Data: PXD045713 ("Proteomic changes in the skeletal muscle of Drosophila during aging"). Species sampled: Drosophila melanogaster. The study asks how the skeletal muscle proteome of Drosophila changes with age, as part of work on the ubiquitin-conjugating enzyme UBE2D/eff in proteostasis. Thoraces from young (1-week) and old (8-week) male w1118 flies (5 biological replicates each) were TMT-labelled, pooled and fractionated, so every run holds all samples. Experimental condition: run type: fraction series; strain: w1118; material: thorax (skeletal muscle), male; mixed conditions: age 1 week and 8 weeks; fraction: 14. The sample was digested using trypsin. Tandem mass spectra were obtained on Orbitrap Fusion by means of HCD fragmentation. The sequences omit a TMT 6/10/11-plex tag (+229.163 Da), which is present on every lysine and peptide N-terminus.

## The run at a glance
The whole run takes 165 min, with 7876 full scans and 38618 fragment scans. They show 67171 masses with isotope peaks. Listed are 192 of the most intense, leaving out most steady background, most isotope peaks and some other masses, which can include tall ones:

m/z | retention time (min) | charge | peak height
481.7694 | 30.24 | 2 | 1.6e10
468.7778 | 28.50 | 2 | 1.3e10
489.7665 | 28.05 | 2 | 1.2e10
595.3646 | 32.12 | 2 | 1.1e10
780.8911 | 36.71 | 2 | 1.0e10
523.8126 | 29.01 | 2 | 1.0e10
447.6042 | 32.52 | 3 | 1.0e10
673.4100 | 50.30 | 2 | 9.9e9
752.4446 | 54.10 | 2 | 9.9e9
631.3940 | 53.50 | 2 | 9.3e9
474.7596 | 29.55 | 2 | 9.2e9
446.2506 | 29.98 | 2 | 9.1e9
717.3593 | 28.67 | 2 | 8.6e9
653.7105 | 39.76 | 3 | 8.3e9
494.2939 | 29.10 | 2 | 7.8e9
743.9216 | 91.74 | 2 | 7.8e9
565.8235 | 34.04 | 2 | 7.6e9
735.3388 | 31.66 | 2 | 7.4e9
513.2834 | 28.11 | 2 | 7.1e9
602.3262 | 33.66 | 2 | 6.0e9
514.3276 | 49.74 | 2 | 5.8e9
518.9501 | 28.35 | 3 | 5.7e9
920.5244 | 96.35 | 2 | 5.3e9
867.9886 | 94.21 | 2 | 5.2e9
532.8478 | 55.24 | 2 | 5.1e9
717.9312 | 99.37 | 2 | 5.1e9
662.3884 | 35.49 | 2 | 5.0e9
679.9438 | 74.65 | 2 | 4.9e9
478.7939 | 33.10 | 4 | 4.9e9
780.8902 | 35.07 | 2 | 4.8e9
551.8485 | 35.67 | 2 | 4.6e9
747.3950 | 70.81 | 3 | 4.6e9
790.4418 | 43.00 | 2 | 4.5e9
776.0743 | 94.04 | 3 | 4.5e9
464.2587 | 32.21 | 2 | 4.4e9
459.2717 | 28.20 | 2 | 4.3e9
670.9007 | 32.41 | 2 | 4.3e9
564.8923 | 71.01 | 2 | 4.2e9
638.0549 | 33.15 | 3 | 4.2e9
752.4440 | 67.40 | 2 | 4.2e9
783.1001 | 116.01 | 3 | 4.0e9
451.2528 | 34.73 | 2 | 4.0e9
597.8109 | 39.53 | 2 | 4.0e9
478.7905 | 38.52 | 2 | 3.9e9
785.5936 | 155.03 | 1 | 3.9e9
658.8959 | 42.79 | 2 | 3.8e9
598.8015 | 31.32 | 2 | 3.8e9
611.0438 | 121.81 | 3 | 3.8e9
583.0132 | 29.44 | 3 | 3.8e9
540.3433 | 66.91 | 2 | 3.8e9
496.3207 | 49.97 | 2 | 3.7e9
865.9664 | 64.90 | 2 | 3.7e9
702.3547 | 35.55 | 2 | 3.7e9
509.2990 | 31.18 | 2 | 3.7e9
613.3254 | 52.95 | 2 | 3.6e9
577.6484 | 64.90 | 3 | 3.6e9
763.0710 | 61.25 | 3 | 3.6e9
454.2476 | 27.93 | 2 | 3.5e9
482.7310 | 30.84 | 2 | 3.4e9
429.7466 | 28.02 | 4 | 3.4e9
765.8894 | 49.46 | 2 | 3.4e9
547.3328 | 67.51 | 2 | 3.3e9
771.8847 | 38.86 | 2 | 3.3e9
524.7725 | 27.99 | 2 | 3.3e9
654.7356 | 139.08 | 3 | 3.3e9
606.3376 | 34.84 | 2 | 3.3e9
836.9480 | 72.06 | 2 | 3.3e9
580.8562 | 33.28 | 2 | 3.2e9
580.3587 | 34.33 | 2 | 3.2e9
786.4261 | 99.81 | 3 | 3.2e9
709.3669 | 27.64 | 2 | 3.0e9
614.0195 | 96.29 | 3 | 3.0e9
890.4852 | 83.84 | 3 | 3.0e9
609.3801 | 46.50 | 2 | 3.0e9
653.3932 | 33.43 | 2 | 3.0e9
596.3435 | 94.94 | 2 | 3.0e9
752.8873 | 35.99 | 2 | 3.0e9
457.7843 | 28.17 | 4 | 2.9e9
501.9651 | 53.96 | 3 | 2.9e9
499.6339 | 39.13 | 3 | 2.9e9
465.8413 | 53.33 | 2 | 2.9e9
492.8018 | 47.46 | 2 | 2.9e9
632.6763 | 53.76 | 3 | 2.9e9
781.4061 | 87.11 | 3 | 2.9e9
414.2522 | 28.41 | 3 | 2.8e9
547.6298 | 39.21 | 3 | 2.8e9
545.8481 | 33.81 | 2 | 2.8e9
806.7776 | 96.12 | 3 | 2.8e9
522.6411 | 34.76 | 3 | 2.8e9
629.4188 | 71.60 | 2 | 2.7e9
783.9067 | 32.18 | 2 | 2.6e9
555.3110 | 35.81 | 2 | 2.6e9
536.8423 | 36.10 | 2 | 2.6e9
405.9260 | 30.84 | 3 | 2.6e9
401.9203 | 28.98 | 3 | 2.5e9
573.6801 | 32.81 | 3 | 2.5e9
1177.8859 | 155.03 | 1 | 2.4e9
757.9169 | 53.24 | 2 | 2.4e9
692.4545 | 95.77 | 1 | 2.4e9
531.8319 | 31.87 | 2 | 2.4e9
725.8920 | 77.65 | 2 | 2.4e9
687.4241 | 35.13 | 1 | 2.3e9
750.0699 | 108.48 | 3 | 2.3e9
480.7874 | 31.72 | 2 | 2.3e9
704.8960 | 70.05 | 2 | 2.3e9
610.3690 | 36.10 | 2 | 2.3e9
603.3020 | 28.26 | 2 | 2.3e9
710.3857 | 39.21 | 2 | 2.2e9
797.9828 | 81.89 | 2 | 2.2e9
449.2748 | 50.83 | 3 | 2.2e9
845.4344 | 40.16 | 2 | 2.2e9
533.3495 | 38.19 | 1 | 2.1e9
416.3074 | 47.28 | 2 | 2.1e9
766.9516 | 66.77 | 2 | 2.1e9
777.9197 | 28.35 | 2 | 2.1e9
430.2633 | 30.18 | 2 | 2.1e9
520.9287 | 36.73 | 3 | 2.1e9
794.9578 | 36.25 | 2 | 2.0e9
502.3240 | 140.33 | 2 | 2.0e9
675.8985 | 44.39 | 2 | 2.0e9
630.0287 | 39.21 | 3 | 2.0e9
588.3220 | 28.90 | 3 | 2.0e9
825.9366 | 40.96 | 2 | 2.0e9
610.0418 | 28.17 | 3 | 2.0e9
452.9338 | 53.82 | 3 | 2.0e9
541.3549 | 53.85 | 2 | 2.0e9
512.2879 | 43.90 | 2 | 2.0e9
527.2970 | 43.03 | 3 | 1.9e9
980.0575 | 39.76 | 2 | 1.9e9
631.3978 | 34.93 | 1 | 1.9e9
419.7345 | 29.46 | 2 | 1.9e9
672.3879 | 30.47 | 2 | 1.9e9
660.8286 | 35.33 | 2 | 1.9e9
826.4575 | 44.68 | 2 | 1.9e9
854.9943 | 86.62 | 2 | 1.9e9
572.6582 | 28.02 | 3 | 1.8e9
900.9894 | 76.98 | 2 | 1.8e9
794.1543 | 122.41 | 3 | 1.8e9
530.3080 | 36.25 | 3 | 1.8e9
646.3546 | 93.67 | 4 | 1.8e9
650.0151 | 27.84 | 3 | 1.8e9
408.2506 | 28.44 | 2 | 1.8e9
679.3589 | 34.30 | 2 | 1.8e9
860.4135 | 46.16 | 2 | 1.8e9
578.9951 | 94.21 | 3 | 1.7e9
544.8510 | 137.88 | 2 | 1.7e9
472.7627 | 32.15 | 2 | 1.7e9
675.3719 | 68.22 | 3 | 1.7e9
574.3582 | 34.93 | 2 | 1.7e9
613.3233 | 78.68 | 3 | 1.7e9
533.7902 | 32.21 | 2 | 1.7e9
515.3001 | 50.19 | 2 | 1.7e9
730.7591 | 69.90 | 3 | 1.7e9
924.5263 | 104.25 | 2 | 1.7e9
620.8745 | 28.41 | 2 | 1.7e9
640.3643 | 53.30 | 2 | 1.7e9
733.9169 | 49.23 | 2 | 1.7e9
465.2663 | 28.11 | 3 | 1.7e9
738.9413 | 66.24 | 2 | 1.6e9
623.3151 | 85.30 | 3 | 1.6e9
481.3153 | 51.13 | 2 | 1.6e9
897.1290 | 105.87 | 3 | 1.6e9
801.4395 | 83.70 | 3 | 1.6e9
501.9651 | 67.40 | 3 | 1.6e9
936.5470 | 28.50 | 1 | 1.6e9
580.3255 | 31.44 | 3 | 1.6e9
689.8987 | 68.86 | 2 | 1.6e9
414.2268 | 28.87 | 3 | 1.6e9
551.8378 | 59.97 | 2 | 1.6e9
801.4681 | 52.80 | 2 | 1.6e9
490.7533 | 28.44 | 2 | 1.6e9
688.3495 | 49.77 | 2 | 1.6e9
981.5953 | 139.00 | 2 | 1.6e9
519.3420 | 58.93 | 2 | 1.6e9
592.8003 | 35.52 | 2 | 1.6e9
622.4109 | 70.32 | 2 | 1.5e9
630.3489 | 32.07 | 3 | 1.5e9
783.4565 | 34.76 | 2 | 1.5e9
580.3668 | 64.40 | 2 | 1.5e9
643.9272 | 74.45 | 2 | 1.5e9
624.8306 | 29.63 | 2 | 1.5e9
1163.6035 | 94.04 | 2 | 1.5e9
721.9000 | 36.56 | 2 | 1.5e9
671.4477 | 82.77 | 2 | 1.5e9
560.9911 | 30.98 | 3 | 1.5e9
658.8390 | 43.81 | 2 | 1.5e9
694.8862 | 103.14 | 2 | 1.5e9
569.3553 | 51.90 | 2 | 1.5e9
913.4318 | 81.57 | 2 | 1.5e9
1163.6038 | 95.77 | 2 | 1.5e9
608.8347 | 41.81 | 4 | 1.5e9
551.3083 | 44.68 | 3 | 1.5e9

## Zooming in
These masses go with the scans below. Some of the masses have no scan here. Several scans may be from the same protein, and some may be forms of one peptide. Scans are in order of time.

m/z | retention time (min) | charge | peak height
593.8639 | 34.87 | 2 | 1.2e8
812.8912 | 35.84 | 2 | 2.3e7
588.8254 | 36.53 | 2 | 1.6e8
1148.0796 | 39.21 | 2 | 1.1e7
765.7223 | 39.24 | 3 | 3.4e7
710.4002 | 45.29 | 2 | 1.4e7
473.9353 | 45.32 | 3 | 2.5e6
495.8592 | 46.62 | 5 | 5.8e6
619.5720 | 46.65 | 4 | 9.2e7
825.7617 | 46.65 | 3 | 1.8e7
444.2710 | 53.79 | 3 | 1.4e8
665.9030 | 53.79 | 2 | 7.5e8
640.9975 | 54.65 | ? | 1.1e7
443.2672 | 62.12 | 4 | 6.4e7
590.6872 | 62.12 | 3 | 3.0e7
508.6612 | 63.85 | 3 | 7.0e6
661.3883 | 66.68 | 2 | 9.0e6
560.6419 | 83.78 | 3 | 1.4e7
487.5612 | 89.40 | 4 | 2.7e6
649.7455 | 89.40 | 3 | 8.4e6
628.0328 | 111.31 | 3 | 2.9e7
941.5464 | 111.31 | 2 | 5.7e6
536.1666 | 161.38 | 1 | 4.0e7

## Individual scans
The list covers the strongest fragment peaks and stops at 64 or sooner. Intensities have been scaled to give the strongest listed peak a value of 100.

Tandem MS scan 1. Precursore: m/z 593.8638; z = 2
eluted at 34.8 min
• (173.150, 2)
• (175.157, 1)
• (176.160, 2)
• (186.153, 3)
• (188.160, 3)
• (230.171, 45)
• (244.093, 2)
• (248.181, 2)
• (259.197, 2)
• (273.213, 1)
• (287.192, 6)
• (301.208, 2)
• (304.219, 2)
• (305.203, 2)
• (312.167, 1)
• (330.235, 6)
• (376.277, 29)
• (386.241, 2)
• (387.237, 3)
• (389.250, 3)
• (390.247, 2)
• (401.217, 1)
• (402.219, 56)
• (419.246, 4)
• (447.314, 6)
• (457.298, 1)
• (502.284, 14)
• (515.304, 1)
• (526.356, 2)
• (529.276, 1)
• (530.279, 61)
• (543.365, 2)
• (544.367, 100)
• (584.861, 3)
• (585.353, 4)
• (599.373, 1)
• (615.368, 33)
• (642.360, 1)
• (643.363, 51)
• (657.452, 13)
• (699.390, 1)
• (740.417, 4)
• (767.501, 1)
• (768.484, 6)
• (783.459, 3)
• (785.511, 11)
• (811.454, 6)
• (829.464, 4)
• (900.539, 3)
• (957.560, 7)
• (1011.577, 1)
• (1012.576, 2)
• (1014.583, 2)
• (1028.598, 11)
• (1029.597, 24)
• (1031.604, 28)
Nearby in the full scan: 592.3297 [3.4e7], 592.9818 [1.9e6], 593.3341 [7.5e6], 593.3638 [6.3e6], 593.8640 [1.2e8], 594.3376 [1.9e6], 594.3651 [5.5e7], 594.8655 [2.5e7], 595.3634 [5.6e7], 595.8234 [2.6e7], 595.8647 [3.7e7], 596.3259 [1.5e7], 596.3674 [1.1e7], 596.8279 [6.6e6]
Assigned peaks: 376.277 y1 +K | 447.314 y2 +A | 544.367 y3 +P | 657.452 y4 +L | 785.511 y5 +Q | 900.539 y6 +D | 287.192 b1 +G | 402.219 b2 +D | 530.279 b3 +Q | 643.363 b4 +L | 740.417 b5 +P | 811.454 b6 +A | 526.356 y3-H2O | 768.484 y5-NH3 | 259.197 a1 | 502.284 a3 | 615.368 a4 | 783.459 a6 | 584.861 parent-H2O²⁺ | 585.353 parent-NH3²⁺ | 244.093 int. DQ | 230.171 whole tag
Rank 1: GDQLPAK
Match confidence: firm, 99%
Alternative assignments: n/a

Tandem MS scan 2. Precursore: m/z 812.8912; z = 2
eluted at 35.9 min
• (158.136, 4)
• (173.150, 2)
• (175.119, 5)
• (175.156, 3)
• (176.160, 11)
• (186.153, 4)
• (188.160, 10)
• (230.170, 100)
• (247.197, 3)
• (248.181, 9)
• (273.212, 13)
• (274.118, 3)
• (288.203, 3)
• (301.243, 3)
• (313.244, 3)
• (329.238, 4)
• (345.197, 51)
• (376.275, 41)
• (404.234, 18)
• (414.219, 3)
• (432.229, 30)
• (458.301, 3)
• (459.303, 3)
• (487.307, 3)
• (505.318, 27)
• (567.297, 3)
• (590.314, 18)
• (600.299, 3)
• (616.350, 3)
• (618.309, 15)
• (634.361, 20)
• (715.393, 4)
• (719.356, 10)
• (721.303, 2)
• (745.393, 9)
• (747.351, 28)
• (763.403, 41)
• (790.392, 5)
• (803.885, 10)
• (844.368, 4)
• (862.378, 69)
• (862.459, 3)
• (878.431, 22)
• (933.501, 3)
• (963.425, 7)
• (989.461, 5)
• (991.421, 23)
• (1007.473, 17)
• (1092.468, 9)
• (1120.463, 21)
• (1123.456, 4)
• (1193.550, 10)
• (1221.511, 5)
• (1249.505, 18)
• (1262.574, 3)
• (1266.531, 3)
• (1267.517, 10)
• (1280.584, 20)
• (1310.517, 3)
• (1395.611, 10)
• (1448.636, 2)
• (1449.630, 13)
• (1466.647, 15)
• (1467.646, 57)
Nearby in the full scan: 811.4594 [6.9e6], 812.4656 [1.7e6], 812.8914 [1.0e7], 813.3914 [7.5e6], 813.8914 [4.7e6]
Assigned peaks: 376.275 y1 +K | 505.318 y2 +E | 634.361 y3 +E | 763.403 y4 +E | 878.431 y5 +D | 1007.473 y6 +E | 1193.550 y7 +W | 1280.584 y8 +S | 345.197 b1 +D | 432.229 b2 +S | 618.309 b3 +W | 747.351 b4 +E | 862.378 b5 +D | 991.421 b6 +E | 1120.463 b7 +E | 1249.505 b8 +E | 487.307 y2-H2O | 616.350 y3-H2O | 745.393 y4-H2O | 989.461 y6-H2O | 1262.574 y8-H2O | 414.219 b2-H2O | 600.299 b3-H2O | 844.368 b5-H2O | 404.234 a2 | 590.314 a3 | 719.356 a4 | 963.425 a6 | 1092.468 a7 | 1221.511 a8 | 803.885 parent-H2O²⁺ | 274.118 int. SW | 230.170 whole tag
Rank 1: DSWEDEEEK
Match confidence: firm, 99%
Alternative assignments: n/a

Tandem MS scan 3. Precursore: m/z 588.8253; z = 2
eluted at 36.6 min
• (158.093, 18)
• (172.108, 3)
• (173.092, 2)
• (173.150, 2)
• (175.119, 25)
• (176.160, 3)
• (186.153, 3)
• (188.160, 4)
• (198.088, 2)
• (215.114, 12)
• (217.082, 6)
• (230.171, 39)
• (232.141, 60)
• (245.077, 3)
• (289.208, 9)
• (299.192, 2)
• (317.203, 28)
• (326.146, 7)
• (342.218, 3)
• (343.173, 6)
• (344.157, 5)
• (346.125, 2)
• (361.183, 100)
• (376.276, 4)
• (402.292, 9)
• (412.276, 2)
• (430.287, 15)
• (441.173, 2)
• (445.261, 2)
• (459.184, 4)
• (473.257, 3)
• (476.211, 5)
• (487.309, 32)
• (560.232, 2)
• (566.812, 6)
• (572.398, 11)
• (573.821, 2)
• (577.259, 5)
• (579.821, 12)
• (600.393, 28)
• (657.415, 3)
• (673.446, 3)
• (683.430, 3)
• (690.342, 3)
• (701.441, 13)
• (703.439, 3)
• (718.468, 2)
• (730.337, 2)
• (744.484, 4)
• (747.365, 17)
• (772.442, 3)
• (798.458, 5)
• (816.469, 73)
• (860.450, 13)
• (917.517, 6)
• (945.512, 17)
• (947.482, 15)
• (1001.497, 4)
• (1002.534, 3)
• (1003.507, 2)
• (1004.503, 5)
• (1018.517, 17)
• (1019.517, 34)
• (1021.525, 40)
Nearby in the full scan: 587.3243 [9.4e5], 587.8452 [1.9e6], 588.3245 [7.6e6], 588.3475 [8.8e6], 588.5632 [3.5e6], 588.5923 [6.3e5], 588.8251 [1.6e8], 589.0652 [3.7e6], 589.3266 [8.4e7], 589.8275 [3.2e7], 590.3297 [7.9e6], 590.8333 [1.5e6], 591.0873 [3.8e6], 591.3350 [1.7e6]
Assigned peaks: 175.119 y1 +R | 232.141 y2 +G | 361.183 y3 +E | 476.211 y4 +D | 577.259 y5 +T | 690.342 y6 +L | 747.365 y7 +G | 860.450 y8 +L | 317.203 b1 +S | 430.287 b2 +L | 487.309 b3 +G | 600.393 b4 +L | 701.441 b5 +T | 816.469 b6 +D | 945.512 b7 +E | 1002.534 b8 +G | 158.093 y1-NH3 | 215.114 y2-NH3 | 343.173 y3-H2O | 344.157 y3-NH3 | 459.184 y4-NH3 | 560.232 y5-NH3 | 730.337 y7-NH3 | 412.276 b2-H2O | 683.430 b5-H2O | 798.458 b6-H2O | 289.208 a1 | 402.292 a2 | 572.398 a4 | 673.446 a5 | 917.517 a7 | 579.821 parent-H2O²⁺ | 217.082 int. TD | 245.077 int. DE | 346.125 int. TDE | 230.171 whole tag
Rank 1: SLGLTDEGR
Match confidence: firm, 99%
Alternative assignments: n/a

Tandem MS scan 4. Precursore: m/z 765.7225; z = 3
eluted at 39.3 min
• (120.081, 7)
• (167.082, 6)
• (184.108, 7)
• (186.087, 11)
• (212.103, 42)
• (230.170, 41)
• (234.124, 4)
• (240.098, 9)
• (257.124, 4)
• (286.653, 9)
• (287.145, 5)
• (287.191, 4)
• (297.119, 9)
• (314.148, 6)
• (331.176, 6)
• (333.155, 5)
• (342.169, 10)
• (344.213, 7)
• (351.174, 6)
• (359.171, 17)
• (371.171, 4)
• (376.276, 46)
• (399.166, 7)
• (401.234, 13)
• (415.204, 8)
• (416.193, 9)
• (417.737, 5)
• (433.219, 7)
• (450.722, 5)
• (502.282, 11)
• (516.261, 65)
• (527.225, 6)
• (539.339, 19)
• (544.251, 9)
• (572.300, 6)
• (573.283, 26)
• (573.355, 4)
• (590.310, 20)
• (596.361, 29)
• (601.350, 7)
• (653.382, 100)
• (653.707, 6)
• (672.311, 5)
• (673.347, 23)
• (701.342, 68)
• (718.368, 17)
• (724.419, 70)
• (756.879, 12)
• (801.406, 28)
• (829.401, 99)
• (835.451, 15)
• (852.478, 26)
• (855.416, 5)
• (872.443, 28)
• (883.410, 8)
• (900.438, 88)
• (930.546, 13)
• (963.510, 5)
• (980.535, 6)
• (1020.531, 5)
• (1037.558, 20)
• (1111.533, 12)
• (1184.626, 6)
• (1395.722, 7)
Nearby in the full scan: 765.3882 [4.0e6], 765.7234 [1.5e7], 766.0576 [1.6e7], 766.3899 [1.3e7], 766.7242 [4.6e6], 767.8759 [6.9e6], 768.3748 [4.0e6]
Assigned peaks: 376.276 y1 +K | 539.339 y2 +Y | 596.361 y3 +G | 653.382 y4 +G | 724.419 y5 +A | 852.478 y6 +Q | 980.535 y7 +Q | 1037.558 y8 +G | 1184.626 y9 +F | 1395.722 y11 +PN | 287.191 b1 +G | 344.213 b2 +G | 401.234 b3 +G | 516.261 b4 +D | 573.283 b5 +G | 701.342 b6 +Q | 829.401 b7 +Q | 900.438 b8 +A | 1111.533 b10 +PN | 835.451 y6-NH3 | 963.510 y7-NH3 | 1020.531 y8-NH3 | 883.410 b8-NH3 | 673.347 a6 | 801.406 a7 | 872.443 a8 | 184.108 int. PN-CO | 186.087 int. GQ | 212.103 int. PN | 257.124 int. QQ | 314.148 int. GQQ | 333.155 int. FGQ | 359.171 int. PNF | 416.193 int. PNFG | 544.251 int. PNFGQ | 672.311 int. PNFGQQ | 120.081 imm(F) | 230.170 whole tag
Rank 1: GGGDGQQAPNFGQQAGGYK
Match confidence: firm, 99%
Alternative assignments: n/a

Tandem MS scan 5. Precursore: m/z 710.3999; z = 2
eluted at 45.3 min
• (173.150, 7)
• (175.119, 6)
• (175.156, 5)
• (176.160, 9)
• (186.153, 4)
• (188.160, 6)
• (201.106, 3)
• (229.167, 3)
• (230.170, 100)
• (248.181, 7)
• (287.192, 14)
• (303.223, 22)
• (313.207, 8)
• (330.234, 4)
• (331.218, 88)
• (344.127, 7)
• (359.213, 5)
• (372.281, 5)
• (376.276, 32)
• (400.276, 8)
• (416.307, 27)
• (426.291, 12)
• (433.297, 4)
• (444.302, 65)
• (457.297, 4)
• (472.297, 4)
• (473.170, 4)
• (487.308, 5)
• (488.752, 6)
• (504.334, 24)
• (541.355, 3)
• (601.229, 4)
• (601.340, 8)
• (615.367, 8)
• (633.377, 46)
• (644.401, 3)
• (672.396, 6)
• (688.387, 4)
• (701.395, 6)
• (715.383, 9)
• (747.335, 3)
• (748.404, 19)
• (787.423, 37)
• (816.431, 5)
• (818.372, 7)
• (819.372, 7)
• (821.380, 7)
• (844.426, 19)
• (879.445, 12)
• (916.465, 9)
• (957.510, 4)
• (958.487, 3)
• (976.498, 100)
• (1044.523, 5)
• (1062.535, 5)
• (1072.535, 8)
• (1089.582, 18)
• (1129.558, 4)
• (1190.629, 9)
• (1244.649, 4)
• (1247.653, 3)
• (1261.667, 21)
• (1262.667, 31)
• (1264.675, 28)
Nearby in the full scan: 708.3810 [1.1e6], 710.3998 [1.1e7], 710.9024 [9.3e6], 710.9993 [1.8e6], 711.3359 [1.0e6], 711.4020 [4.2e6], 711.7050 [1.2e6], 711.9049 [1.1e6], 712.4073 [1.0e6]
Assigned peaks: 376.276 y1 +K | 504.334 y2 +Q | 633.377 y3 +E | 748.404 y4 +D | 879.445 y5 +M | 976.498 y6 +P | 488.752 y6²⁺ | 1089.582 y7 +L | 331.218 b1 +T | 444.302 b2 +L | 541.355 b3 +P | 672.396 b4 +M | 787.423 b5 +D | 916.465 b6 +E | 1044.523 b7 +Q | 487.308 y2-NH3 | 615.367 y3-H2O | 958.487 y6-H2O | 426.291 b2-H2O | 303.223 a1 | 416.307 a2 | 644.401 a4 | 701.395 parent-H2O²⁺ | 344.127 int. PMD | 473.170 int. PMDE | 601.229 int. PMDEQ | 230.170 whole tag
Rank 1: TLPMDEQK
Match confidence: firm, 99%
Alternative assignments: n/a

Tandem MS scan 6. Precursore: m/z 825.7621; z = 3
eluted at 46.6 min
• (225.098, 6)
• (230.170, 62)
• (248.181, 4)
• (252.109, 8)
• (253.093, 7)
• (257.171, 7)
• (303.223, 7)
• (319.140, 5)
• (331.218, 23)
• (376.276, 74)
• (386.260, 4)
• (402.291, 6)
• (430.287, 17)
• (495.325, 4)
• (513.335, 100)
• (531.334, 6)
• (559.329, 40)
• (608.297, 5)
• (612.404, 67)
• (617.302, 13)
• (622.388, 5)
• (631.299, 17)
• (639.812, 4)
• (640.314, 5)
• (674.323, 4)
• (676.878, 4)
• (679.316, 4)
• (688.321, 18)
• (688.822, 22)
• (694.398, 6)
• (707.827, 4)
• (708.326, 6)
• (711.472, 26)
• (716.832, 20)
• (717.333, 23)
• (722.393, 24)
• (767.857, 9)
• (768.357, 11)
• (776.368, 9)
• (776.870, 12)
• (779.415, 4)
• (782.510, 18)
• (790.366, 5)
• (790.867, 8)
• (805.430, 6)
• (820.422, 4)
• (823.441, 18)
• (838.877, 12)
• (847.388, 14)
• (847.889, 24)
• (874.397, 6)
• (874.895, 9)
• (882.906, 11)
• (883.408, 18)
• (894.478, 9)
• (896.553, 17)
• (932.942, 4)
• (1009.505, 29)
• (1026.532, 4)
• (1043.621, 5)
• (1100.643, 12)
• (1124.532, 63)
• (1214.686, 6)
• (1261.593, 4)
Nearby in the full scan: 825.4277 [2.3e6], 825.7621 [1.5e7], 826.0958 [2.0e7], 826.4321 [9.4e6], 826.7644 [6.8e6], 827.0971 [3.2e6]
Assigned peaks: 376.276 y1 +K | 513.335 y2 +H | 257.171 y2²⁺ | 612.404 y3 +V | 711.472 y4 +V | 782.510 y5 +A | 896.553 y6 +N | 1043.621 y7 +F | 1100.643 y8 +G | 1214.686 y9 +N | 331.218 b1 +T | 430.287 b2 +V | 559.329 b3 +E | 722.393 b4 +Y | 823.441 b5 +T | 894.478 b6 +A | 1009.505 b7 +D | 1124.532 b8 +D | 1261.593 b9 +H | 631.299 b9²⁺ | 688.321 b10²⁺ +N | 716.832 b11²⁺ +G | 790.366 b12²⁺ +F | 847.388 b13²⁺ +N | 882.906 b14²⁺ +A | 495.325 y2-H2O | 805.430 b5-H2O | 679.316 b10-H2O²⁺ | 707.827 b11-H2O²⁺ | 838.877 b13-NH3²⁺ | 874.397 b14-NH3²⁺ | 303.223 a1 | 402.291 a2 | 531.334 a3 | 694.398 a4 | 225.098 int. DH-CO | 252.109 int. HN | 253.093 int. DH | 319.140 int. NGF | 230.170 whole tag | 688.822 b10²⁺ M+1 | 708.326 b11-H2O²⁺ M+1 | 717.333 b11²⁺ M+1 | 790.867 b12²⁺ M+1 | 847.889 b13²⁺ M+1 | 874.895 b14-NH3²⁺ M+1 | 883.408 b14²⁺ M+1
Rank 1: TVEYTADDHNGFNAVVHK
Match confidence: firm, 99%
Alternative assignments: n/a

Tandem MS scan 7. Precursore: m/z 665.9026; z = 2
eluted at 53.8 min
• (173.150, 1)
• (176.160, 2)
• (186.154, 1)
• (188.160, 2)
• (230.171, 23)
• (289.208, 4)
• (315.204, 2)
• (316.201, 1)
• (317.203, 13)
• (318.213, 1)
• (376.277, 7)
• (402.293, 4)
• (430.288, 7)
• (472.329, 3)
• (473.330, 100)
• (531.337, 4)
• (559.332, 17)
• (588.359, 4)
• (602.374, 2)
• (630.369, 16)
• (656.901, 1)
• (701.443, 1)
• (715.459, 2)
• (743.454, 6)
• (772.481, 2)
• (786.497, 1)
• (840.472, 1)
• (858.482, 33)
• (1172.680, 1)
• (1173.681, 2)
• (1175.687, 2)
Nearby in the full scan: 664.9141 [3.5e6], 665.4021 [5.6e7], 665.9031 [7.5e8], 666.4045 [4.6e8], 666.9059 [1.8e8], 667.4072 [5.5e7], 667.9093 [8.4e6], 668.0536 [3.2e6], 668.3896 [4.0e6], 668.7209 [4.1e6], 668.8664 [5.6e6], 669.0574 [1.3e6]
Assigned peaks: 376.277 y1 +K | 473.330 y2 +P | 588.359 y3 +D | 701.443 y4 +I | 772.481 y5 +A | 317.203 b1 +S | 430.288 b2 +L | 559.332 b3 +E | 630.369 b4 +A | 743.454 b5 +I | 858.482 b6 +D | 840.472 b6-H2O | 289.208 a1 | 402.293 a2 | 531.337 a3 | 602.374 a4 | 715.459 a5 | 656.901 parent-H2O²⁺ | 230.171 whole tag
Rank 1: SLEAIDPK
Match confidence: firm, 99%
Alternative assignments: n/a

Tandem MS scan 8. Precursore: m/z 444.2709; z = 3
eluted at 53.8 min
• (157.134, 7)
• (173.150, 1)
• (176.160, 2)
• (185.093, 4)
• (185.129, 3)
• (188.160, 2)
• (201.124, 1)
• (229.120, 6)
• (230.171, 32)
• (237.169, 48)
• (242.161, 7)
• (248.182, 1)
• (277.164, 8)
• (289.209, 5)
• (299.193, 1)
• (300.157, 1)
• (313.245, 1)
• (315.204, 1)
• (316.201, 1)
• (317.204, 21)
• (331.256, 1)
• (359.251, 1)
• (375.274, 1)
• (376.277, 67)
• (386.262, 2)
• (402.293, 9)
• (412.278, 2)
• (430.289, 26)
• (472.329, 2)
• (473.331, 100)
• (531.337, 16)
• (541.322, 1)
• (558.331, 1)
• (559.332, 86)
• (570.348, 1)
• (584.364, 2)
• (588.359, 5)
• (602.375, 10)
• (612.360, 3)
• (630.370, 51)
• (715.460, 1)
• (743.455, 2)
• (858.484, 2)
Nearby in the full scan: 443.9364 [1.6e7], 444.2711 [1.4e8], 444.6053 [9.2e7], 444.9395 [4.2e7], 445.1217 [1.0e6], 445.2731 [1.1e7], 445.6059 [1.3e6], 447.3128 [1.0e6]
The same neutral mass as scan 7, in a different charge state and at about the same time. The peaks in common include that scan's b2, b3, b4, b5, b6, y1, y2 and y3.
Assigned peaks: 376.277 y1 +K | 473.331 y2 +P | 237.169 y2²⁺ | 588.359 y3 +D | 317.204 b1 +S | 430.289 b2 +L | 559.332 b3 +E | 630.370 b4 +A | 743.455 b5 +I | 858.484 b6 +D | 359.251 y1-NH3 | 570.348 y3-H2O | 412.278 b2-H2O | 541.322 b3-H2O | 612.360 b4-H2O | 289.209 a1 | 402.293 a2 | 531.337 a3 | 602.375 a4 | 715.460 a5 | 157.134 int. AI-CO | 185.129 int. AI | 201.124 int. ID-CO | 229.120 int. ID | 300.157 int. AID | 230.171 whole tag
Rank 1: SLEAIDPK
Match confidence: firm, 99%
Alternative assignments: n/a

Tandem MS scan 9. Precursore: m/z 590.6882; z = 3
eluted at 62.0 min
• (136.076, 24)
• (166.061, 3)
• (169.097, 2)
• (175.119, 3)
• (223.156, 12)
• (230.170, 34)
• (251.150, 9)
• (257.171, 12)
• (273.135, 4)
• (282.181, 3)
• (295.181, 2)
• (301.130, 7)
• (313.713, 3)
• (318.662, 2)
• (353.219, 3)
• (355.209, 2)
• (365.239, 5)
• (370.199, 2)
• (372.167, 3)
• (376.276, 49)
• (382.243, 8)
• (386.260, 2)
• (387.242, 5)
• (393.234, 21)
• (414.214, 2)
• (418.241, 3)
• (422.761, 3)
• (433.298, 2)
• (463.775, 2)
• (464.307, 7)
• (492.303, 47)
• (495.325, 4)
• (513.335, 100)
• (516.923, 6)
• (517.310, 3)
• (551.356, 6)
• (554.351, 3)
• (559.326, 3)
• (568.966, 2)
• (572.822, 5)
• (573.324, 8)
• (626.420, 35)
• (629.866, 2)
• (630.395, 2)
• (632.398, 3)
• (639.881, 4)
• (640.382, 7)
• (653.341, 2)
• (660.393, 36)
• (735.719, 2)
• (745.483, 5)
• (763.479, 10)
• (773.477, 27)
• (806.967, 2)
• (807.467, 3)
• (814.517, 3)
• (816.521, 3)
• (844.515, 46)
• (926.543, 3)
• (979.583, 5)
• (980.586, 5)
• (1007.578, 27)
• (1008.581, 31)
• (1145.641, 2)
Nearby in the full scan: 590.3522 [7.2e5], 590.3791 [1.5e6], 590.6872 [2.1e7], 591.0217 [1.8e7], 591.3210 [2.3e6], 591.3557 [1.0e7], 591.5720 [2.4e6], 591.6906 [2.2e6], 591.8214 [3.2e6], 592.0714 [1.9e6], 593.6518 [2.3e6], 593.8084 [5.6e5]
Assigned peaks: 376.276 y1 +K | 513.335 y2 +H | 257.171 y2²⁺ | 626.420 y3 +I | 313.713 y3²⁺ | 763.479 y4 +H | 382.243 y4²⁺ | 926.543 y5 +Y | 463.775 y5²⁺ | 639.881 y9²⁺ | 393.234 b1 +Y | 492.303 b2 +V | 660.393 b4 +PA | 773.477 b5 +L | 844.515 b6 +A | 1007.578 b7 +Y | 572.822 b8²⁺ +H | 495.325 y2-H2O | 365.239 a1 | 464.307 a2 | 632.398 a4 | 745.483 a5 | 816.521 a6 | 979.583 a7 | 169.097 int. PA | 223.156 int. HI-CO | 251.150 int. HI | 273.135 int. YH-CO | 282.181 int. PAL | 301.130 int. YH | 353.219 int. PALA | 372.167 int. AYH | 414.214 int. YHI | 653.341 int. PALAYH | 136.076 imm(Y) | 230.170 whole tag | 980.586 a7 M+1 | 1008.581 b7 M+1
Rank 1: YVPALAYHIHK
Match confidence: firm, 99%
Alternative assignments: n/a

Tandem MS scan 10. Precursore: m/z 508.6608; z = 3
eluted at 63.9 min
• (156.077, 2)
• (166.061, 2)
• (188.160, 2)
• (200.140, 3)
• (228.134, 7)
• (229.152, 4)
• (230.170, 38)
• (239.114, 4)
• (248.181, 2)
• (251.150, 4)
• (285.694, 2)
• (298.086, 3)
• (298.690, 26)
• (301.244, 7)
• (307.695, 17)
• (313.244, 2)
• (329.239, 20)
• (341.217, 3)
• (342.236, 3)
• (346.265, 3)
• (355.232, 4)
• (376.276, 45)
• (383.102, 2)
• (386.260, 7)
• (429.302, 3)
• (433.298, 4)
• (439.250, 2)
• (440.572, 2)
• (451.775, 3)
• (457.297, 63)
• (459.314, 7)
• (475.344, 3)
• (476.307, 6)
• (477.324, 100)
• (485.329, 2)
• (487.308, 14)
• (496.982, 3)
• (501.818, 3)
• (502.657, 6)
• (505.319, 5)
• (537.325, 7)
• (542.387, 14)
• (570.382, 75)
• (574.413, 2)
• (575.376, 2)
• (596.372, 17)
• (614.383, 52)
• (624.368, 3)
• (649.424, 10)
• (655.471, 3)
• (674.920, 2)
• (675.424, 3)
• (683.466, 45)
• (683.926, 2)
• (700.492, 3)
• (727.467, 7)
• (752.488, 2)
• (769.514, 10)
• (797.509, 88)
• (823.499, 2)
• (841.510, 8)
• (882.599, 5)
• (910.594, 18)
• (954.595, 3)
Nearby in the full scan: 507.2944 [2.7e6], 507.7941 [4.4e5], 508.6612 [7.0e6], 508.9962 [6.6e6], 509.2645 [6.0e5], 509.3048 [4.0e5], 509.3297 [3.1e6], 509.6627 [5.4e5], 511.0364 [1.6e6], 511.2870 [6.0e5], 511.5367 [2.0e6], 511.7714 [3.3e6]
Assigned peaks: 376.276 y1 +K | 477.324 y2 +T | 614.383 y3 +H | 307.695 y3²⁺ | 727.467 y4 +I | 841.510 y5 +N | 954.595 y6 +L | 329.239 b1 +V | 457.297 b2 +Q | 570.382 b3 +I | 683.466 b4 +L | 797.509 b5 +N | 910.594 b6 +I | 459.314 y2-H2O | 596.372 y3-H2O | 298.690 y3-H2O²⁺ | 355.232 y4-H2O²⁺ | 823.499 y5-H2O | 301.244 a1 | 429.302 a2 | 542.387 a3 | 655.471 a4 | 769.514 a5 | 882.599 a6 | 502.657 parent-H2O³⁺ | 200.140 int. LN-CO | 228.134 int. LN | 239.114 int. HT | 251.150 int. IH | 341.217 int. ILN | 230.170 whole tag
Rank 1: VQILNIHTK
Match confidence: firm, 99%
Alternative assignments: n/a

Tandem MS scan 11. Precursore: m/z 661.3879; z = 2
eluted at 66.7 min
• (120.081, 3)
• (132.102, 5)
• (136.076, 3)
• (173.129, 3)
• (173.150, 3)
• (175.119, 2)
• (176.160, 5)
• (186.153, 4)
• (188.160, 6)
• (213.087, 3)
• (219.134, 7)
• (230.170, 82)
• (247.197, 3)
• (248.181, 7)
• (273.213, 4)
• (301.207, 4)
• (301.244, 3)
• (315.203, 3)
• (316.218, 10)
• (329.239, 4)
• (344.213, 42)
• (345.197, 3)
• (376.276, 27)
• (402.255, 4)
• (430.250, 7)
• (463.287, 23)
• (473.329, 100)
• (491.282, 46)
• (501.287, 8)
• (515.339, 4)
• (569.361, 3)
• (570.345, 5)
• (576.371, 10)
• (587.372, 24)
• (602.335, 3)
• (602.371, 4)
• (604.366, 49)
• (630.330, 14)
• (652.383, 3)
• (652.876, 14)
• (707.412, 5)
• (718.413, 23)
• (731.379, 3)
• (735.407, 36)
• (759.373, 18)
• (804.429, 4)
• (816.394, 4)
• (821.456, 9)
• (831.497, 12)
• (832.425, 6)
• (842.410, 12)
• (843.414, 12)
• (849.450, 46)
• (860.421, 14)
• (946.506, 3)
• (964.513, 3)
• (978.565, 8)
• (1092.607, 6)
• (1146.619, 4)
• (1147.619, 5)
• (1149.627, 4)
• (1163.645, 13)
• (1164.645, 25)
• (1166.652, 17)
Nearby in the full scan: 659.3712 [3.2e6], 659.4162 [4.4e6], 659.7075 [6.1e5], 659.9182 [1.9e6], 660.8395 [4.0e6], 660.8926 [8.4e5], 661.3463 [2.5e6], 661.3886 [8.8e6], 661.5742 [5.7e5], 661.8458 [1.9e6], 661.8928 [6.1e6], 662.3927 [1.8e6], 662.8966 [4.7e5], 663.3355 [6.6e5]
Assigned peaks: 376.276 y1 +K | 473.329 y2 +P | 587.372 y3 +N | 718.413 y4 +M | 831.497 y5 +L | 978.565 y6 +F | 344.213 b1 +N | 491.282 b2 +F | 604.366 b3 +L | 735.407 b4 +M | 849.450 b5 +N | 946.506 b6 +P | 569.361 y3-H2O | 570.345 y3-NH3 | 832.425 b5-NH3 | 316.218 a1 | 463.287 a2 | 576.371 a3 | 707.412 a4 | 821.456 a5 | 652.383 parent-H2O²⁺ | 652.876 parent-NH3²⁺ | 120.081 imm(F) | 230.170 whole tag
Rank 1: NFLMNPK
Match confidence: firm, 99%
Alternative assignments: n/a

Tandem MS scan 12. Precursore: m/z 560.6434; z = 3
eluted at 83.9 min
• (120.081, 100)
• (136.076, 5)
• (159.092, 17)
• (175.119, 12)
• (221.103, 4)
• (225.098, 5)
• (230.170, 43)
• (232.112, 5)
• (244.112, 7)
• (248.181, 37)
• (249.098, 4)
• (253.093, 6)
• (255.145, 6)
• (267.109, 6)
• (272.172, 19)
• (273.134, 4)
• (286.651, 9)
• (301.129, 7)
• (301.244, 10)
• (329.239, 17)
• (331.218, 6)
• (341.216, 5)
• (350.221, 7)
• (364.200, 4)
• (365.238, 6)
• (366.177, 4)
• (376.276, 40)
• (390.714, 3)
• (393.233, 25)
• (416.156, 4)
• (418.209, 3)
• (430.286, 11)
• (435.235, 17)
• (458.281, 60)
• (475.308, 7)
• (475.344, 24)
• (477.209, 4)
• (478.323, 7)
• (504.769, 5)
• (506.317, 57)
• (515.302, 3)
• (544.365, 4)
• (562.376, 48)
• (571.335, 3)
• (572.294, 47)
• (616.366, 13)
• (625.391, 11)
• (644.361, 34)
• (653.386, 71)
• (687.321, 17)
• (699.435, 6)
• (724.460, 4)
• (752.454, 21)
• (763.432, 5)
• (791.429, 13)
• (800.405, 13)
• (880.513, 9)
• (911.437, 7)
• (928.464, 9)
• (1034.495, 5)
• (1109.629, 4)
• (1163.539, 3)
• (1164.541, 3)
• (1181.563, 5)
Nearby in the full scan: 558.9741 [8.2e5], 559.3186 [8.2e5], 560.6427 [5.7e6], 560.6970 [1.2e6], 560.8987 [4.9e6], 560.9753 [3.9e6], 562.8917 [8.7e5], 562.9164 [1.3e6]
Assigned peaks: 175.119 y1 +R | 272.172 y2 +P | 435.235 y3 +Y | 572.294 y4 +H | 286.651 y4²⁺ | 687.321 y5 +D | 800.405 y6 +L | 928.464 y7 +Q | 393.233 b1 +Y | 506.317 b2 +L | 653.386 b3 +F | 752.454 b4 +V | 880.513 b5 +Q | 255.145 y2-NH3 | 418.209 y3-NH3 | 911.437 y7-NH3 | 365.238 a1 | 478.323 a2 | 625.391 a3 | 724.460 a4 | 225.098 int. DH-CO | 253.093 int. DH | 273.134 int. HY-CO | 301.129 int. HY | 341.216 int. VQL | 366.177 int. LDH | 416.156 int. DHY | 120.081 imm(F) | 136.076 imm(Y) | 230.170 whole tag
Rank 1: YLFVQLDHYPR
Match confidence: firm, 99%
Alternative assignments: n/a

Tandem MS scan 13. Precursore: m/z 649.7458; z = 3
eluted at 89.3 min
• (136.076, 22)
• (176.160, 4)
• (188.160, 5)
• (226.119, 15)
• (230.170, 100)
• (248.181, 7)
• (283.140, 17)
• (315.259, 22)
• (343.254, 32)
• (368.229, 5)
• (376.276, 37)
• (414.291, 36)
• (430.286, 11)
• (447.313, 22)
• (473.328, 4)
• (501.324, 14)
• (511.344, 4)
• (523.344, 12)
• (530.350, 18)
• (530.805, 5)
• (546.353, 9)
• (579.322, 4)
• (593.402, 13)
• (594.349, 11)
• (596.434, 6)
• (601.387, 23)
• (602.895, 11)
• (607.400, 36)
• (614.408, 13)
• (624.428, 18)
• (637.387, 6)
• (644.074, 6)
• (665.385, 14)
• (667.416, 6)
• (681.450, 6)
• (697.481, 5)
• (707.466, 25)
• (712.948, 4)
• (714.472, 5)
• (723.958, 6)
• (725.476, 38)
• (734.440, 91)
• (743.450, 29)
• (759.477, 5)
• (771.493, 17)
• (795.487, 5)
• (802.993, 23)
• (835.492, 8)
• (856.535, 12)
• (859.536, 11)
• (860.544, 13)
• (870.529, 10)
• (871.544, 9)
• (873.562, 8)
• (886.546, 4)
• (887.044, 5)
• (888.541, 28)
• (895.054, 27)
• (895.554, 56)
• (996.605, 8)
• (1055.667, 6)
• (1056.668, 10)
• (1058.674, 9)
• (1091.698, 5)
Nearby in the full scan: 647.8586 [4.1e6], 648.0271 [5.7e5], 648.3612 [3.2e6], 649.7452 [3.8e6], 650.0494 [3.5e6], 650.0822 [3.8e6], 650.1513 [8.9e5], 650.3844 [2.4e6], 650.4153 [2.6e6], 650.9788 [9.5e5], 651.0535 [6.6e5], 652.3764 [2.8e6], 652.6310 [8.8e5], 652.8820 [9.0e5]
Assigned peaks: 376.276 y1 +K | 523.344 y2 +F | 637.387 y3 +N | 734.440 y4 +P | 1091.698 y5 +K | 546.353 y5²⁺ | 602.895 y6²⁺ +L | 667.416 y7²⁺ +E | 723.958 y8²⁺ +L | 759.477 y9²⁺ +A | 802.993 y10²⁺ +S | 343.254 b1 +I | 430.286 b2 +S | 501.324 b3 +A | 614.408 b4 +L | 743.450 b5 +E | 856.535 b6 +L | 607.400 b7²⁺ +K | 712.948 b9²⁺ +PN | 315.259 a1 | 473.328 a3 | 644.074 parent-NH3³⁺ | 230.170 whole tag
Rank 1: ISALELKPNFK
Match confidence: firm, 99%
Alternative assignments: n/a
Apparently also in the isolation window: LAPITYPQGLAM[Oxidation]AK/3 at m/z 650.05, with 414.291 b2 | 447.313 y2 | 511.344 b3 | 594.349 y3 | 624.428 b4 | 665.385 y4 | 725.476 b5 | 835.492 y6 | 888.541 b6

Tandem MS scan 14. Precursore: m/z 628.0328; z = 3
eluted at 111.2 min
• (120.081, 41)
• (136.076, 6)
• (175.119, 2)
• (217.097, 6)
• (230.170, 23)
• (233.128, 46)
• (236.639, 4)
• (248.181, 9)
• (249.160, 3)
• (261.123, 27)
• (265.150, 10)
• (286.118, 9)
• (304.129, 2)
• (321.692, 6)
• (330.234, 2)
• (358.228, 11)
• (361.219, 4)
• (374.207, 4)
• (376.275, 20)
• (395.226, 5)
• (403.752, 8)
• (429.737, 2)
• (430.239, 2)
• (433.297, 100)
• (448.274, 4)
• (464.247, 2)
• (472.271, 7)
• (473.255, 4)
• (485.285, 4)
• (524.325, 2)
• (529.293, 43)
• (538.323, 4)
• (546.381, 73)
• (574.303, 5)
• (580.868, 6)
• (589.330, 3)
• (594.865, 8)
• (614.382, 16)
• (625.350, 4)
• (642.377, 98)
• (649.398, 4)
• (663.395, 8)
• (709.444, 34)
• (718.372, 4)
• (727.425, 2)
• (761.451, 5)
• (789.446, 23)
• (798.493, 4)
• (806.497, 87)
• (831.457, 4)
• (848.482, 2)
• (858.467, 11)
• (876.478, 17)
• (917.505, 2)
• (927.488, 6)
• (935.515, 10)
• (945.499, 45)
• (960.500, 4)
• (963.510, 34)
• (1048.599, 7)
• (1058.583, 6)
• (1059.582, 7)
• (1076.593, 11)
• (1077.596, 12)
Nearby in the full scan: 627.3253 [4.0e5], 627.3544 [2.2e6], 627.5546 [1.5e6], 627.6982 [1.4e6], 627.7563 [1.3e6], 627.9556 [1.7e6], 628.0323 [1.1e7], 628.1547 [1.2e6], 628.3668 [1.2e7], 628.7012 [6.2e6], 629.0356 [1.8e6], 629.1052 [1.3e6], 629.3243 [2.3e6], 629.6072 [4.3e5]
Assigned peaks: 376.275 y1 +K | 433.297 y2 +G | 546.381 y3 +L | 709.444 y4 +Y | 806.497 y5 +P | 403.752 y5²⁺ | 358.228 b1 +Q | 472.271 b2 +N | 529.293 b3 +G | 642.377 b4 +L | 789.446 b5 +F | 876.478 b6 +S | 963.510 b7 +S | 1076.593 b8 +L | 538.323 y8-H2O²⁺ | 625.350 b4-NH3 | 858.467 b6-H2O | 945.499 b7-H2O | 1058.583 b8-H2O | 330.234 a1 | 614.382 a4 | 761.451 a5 | 848.482 a6 | 935.515 a7 | 1048.599 a8 | 233.128 int. PY-CO | 261.123 int. PY | 374.207 int. LPY | 120.081 imm(F) | 136.076 imm(Y) | 230.170 whole tag | 1059.582 b8-H2O M+1 | 1077.596 b8 M+1
Rank 1: QNGLFSSLPYLGK
Match confidence: firm, 99%
Alternative assignments: n/a

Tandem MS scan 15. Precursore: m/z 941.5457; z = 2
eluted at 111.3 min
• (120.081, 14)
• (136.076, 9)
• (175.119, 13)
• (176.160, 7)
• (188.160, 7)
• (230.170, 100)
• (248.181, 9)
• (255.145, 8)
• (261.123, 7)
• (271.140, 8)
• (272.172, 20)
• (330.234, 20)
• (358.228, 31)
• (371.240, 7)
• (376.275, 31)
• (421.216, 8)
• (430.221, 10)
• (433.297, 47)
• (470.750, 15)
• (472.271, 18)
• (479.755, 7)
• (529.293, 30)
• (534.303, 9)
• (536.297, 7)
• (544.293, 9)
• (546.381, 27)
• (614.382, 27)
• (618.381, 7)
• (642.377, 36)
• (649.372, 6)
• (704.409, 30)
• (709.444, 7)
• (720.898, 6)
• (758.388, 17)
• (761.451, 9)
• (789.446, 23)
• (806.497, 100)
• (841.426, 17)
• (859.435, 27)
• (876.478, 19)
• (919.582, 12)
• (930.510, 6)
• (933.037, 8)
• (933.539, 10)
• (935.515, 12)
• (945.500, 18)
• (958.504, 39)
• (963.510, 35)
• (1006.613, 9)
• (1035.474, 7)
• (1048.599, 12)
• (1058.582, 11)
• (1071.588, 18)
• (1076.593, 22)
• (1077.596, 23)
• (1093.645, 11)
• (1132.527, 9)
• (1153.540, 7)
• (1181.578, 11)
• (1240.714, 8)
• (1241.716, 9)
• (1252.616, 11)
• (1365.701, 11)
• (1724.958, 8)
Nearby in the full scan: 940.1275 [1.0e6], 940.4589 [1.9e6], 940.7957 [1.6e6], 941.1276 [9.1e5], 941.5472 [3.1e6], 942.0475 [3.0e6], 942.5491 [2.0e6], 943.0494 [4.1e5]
The same neutral mass as scan 14, in a different charge state and at about the same time. Recurring here: that scan's b6, b7, b8, y1, y2, y3, y4 and y5.
Assigned peaks: 376.275 y1 +K | 433.297 y2 +G | 546.381 y3 +L | 709.444 y4 +Y | 806.497 y5 +P | 919.582 y6 +L | 1006.613 y7 +S | 1093.645 y8 +S | 1240.714 y9 +F | 358.228 b1 +Q | 472.271 b2 +N | 529.293 b3 +G | 642.377 b4 +L | 789.446 b5 +F | 876.478 b6 +S | 963.510 b7 +S | 1076.593 b8 +L | 945.500 b7-H2O | 1058.582 b8-H2O | 330.234 a1 | 614.382 a4 | 761.451 a5 | 935.515 a7 | 1048.599 a8 | 933.037 parent-NH3²⁺ | 261.123 int. PY | 120.081 imm(F) | 136.076 imm(Y) | 230.170 whole tag | 933.539 parent-NH3²⁺ M+1 | 1077.596 b8 M+1 | 1241.716 y9 M+1
Rank 1: QNGLFSSLPYLGK
Match confidence: firm, 99%
Alternative assignments: n/a

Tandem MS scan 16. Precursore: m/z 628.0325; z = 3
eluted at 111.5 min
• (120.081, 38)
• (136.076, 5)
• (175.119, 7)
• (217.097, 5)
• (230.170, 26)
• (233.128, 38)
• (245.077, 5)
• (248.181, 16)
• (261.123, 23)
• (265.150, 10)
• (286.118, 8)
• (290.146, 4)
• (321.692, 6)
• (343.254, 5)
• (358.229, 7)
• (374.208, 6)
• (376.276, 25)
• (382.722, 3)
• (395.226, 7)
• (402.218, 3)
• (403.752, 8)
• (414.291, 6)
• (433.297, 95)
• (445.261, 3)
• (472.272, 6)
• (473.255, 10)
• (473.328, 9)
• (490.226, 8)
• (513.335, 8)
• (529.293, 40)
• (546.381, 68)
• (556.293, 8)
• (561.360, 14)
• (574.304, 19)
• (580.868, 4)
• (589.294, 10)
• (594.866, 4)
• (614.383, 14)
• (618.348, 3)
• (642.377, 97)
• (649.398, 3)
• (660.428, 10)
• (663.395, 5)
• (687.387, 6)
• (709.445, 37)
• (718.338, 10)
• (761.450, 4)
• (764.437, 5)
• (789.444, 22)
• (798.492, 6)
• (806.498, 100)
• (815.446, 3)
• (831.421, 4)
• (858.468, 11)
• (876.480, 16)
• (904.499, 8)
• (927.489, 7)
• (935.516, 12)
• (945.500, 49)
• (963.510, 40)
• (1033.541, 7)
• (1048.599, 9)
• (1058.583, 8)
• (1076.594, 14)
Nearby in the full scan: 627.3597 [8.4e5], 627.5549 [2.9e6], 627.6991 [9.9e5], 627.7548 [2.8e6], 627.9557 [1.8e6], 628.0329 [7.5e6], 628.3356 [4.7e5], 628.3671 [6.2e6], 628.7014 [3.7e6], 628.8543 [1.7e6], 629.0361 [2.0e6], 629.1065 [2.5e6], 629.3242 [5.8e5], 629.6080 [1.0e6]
Same precursor as scan 14 and at about the same time. Recurring here: scan 14's b7, b8, y1, y2, y3, y4, y5 and y5²⁺.
Assigned peaks: 376.276 y1 +K | 433.297 y2 +G | 546.381 y3 +L | 709.445 y4 +Y | 806.498 y5 +P | 403.752 y5²⁺ | 358.229 b1 +Q | 472.272 b2 +N | 529.293 b3 +G | 642.377 b4 +L | 789.444 b5 +F | 876.480 b6 +S | 963.510 b7 +S | 1076.594 b8 +L | 858.468 b6-H2O | 945.500 b7-H2O | 1058.583 b8-H2O | 614.383 a4 | 761.450 a5 | 935.516 a7 | 1048.599 a8 | 233.128 int. PY-CO | 261.123 int. PY | 374.208 int. LPY | 120.081 imm(F) | 136.076 imm(Y) | 230.170 whole tag
Rank 1: QNGLFSSLPYLGK
Match confidence: firm, 99%
Alternative assignments: n/a

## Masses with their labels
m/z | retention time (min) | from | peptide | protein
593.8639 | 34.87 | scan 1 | GDQLPAK | alpha-PheRS
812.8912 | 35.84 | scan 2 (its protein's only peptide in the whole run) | DSWEDEEEK | eIF3j (rests on one peptide)
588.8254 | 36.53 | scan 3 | SLGLTDEGR | alpha-PheRS
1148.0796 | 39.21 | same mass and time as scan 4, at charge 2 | GGGDGQQAPNFGQQAGGYK | Hsp68
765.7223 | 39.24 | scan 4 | GGGDGQQAPNFGQQAGGYK | Hsp68
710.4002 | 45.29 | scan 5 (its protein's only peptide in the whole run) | TLPMDEQK | Acyl-coenzyme A oxidase (Q95TH0) (rests on one peptide)
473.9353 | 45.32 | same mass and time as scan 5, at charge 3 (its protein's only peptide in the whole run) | TLPMDEQK | Acyl-coenzyme A oxidase (Q95TH0) (rests on one peptide)
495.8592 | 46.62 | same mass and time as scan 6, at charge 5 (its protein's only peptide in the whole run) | TVEYTADDHNGFNAVVHK | Cpr62Bc (rests on one peptide)
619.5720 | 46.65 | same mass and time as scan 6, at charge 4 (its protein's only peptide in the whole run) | TVEYTADDHNGFNAVVHK | Cpr62Bc (rests on one peptide)
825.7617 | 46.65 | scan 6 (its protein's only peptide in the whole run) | TVEYTADDHNGFNAVVHK | Cpr62Bc (rests on one peptide)
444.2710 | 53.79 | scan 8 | SLEAIDPK | comt
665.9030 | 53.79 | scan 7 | SLEAIDPK | comt
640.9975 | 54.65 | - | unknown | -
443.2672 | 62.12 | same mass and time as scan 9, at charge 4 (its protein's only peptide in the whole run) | YVPALAYHIHK | Carboxypeptidase (Q9VDT5) (rests on one peptide)
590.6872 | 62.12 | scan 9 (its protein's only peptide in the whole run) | YVPALAYHIHK | Carboxypeptidase (Q9VDT5) (rests on one peptide)
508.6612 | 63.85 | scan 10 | VQILNIHTK | comt (or a close relative)
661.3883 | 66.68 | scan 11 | NFLMNPK | Ublcp1
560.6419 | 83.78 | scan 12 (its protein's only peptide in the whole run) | YLFVQLDHYPR | Mitochondrial import inner membrane translocase subunit Tim21 (Q9VMR0) (rests on one peptide)
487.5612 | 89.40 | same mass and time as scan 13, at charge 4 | ISALELKPNFK | Ublcp1
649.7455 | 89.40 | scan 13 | ISALELKPNFK | Ublcp1
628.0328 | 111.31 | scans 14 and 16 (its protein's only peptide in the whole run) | QNGLFSSLPYLGK | GH05102p (Q9VR44) (rests on one peptide)
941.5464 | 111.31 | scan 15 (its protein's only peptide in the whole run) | QNGLFSSLPYLGK | GH05102p (Q9VR44) (rests on one peptide)
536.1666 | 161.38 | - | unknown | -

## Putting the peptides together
- Scans 1 and 3: 2 peptides of Phenylalanine--tRNA ligase alpha subunit (alpha-PheRS, Q9W3J5). These scans cover residues 58-66 and 147-153 of its 498 residues.
- Scans 7, 8 and 10: 2 peptides of Vesicle-fusing ATPase 1 (comt, P46461). These scans cover residues 152-159 and 404-412 of its 745 residues. 1 of the peptides could also come from a close relative.
- Scans 11 and 13: 2 peptides of Ubiquitin-like domain-containing CTD phosphatase 1 (Ublcp1, Q9XZ16). These scans cover residues 63-73 and 259-265 of its 320 residues.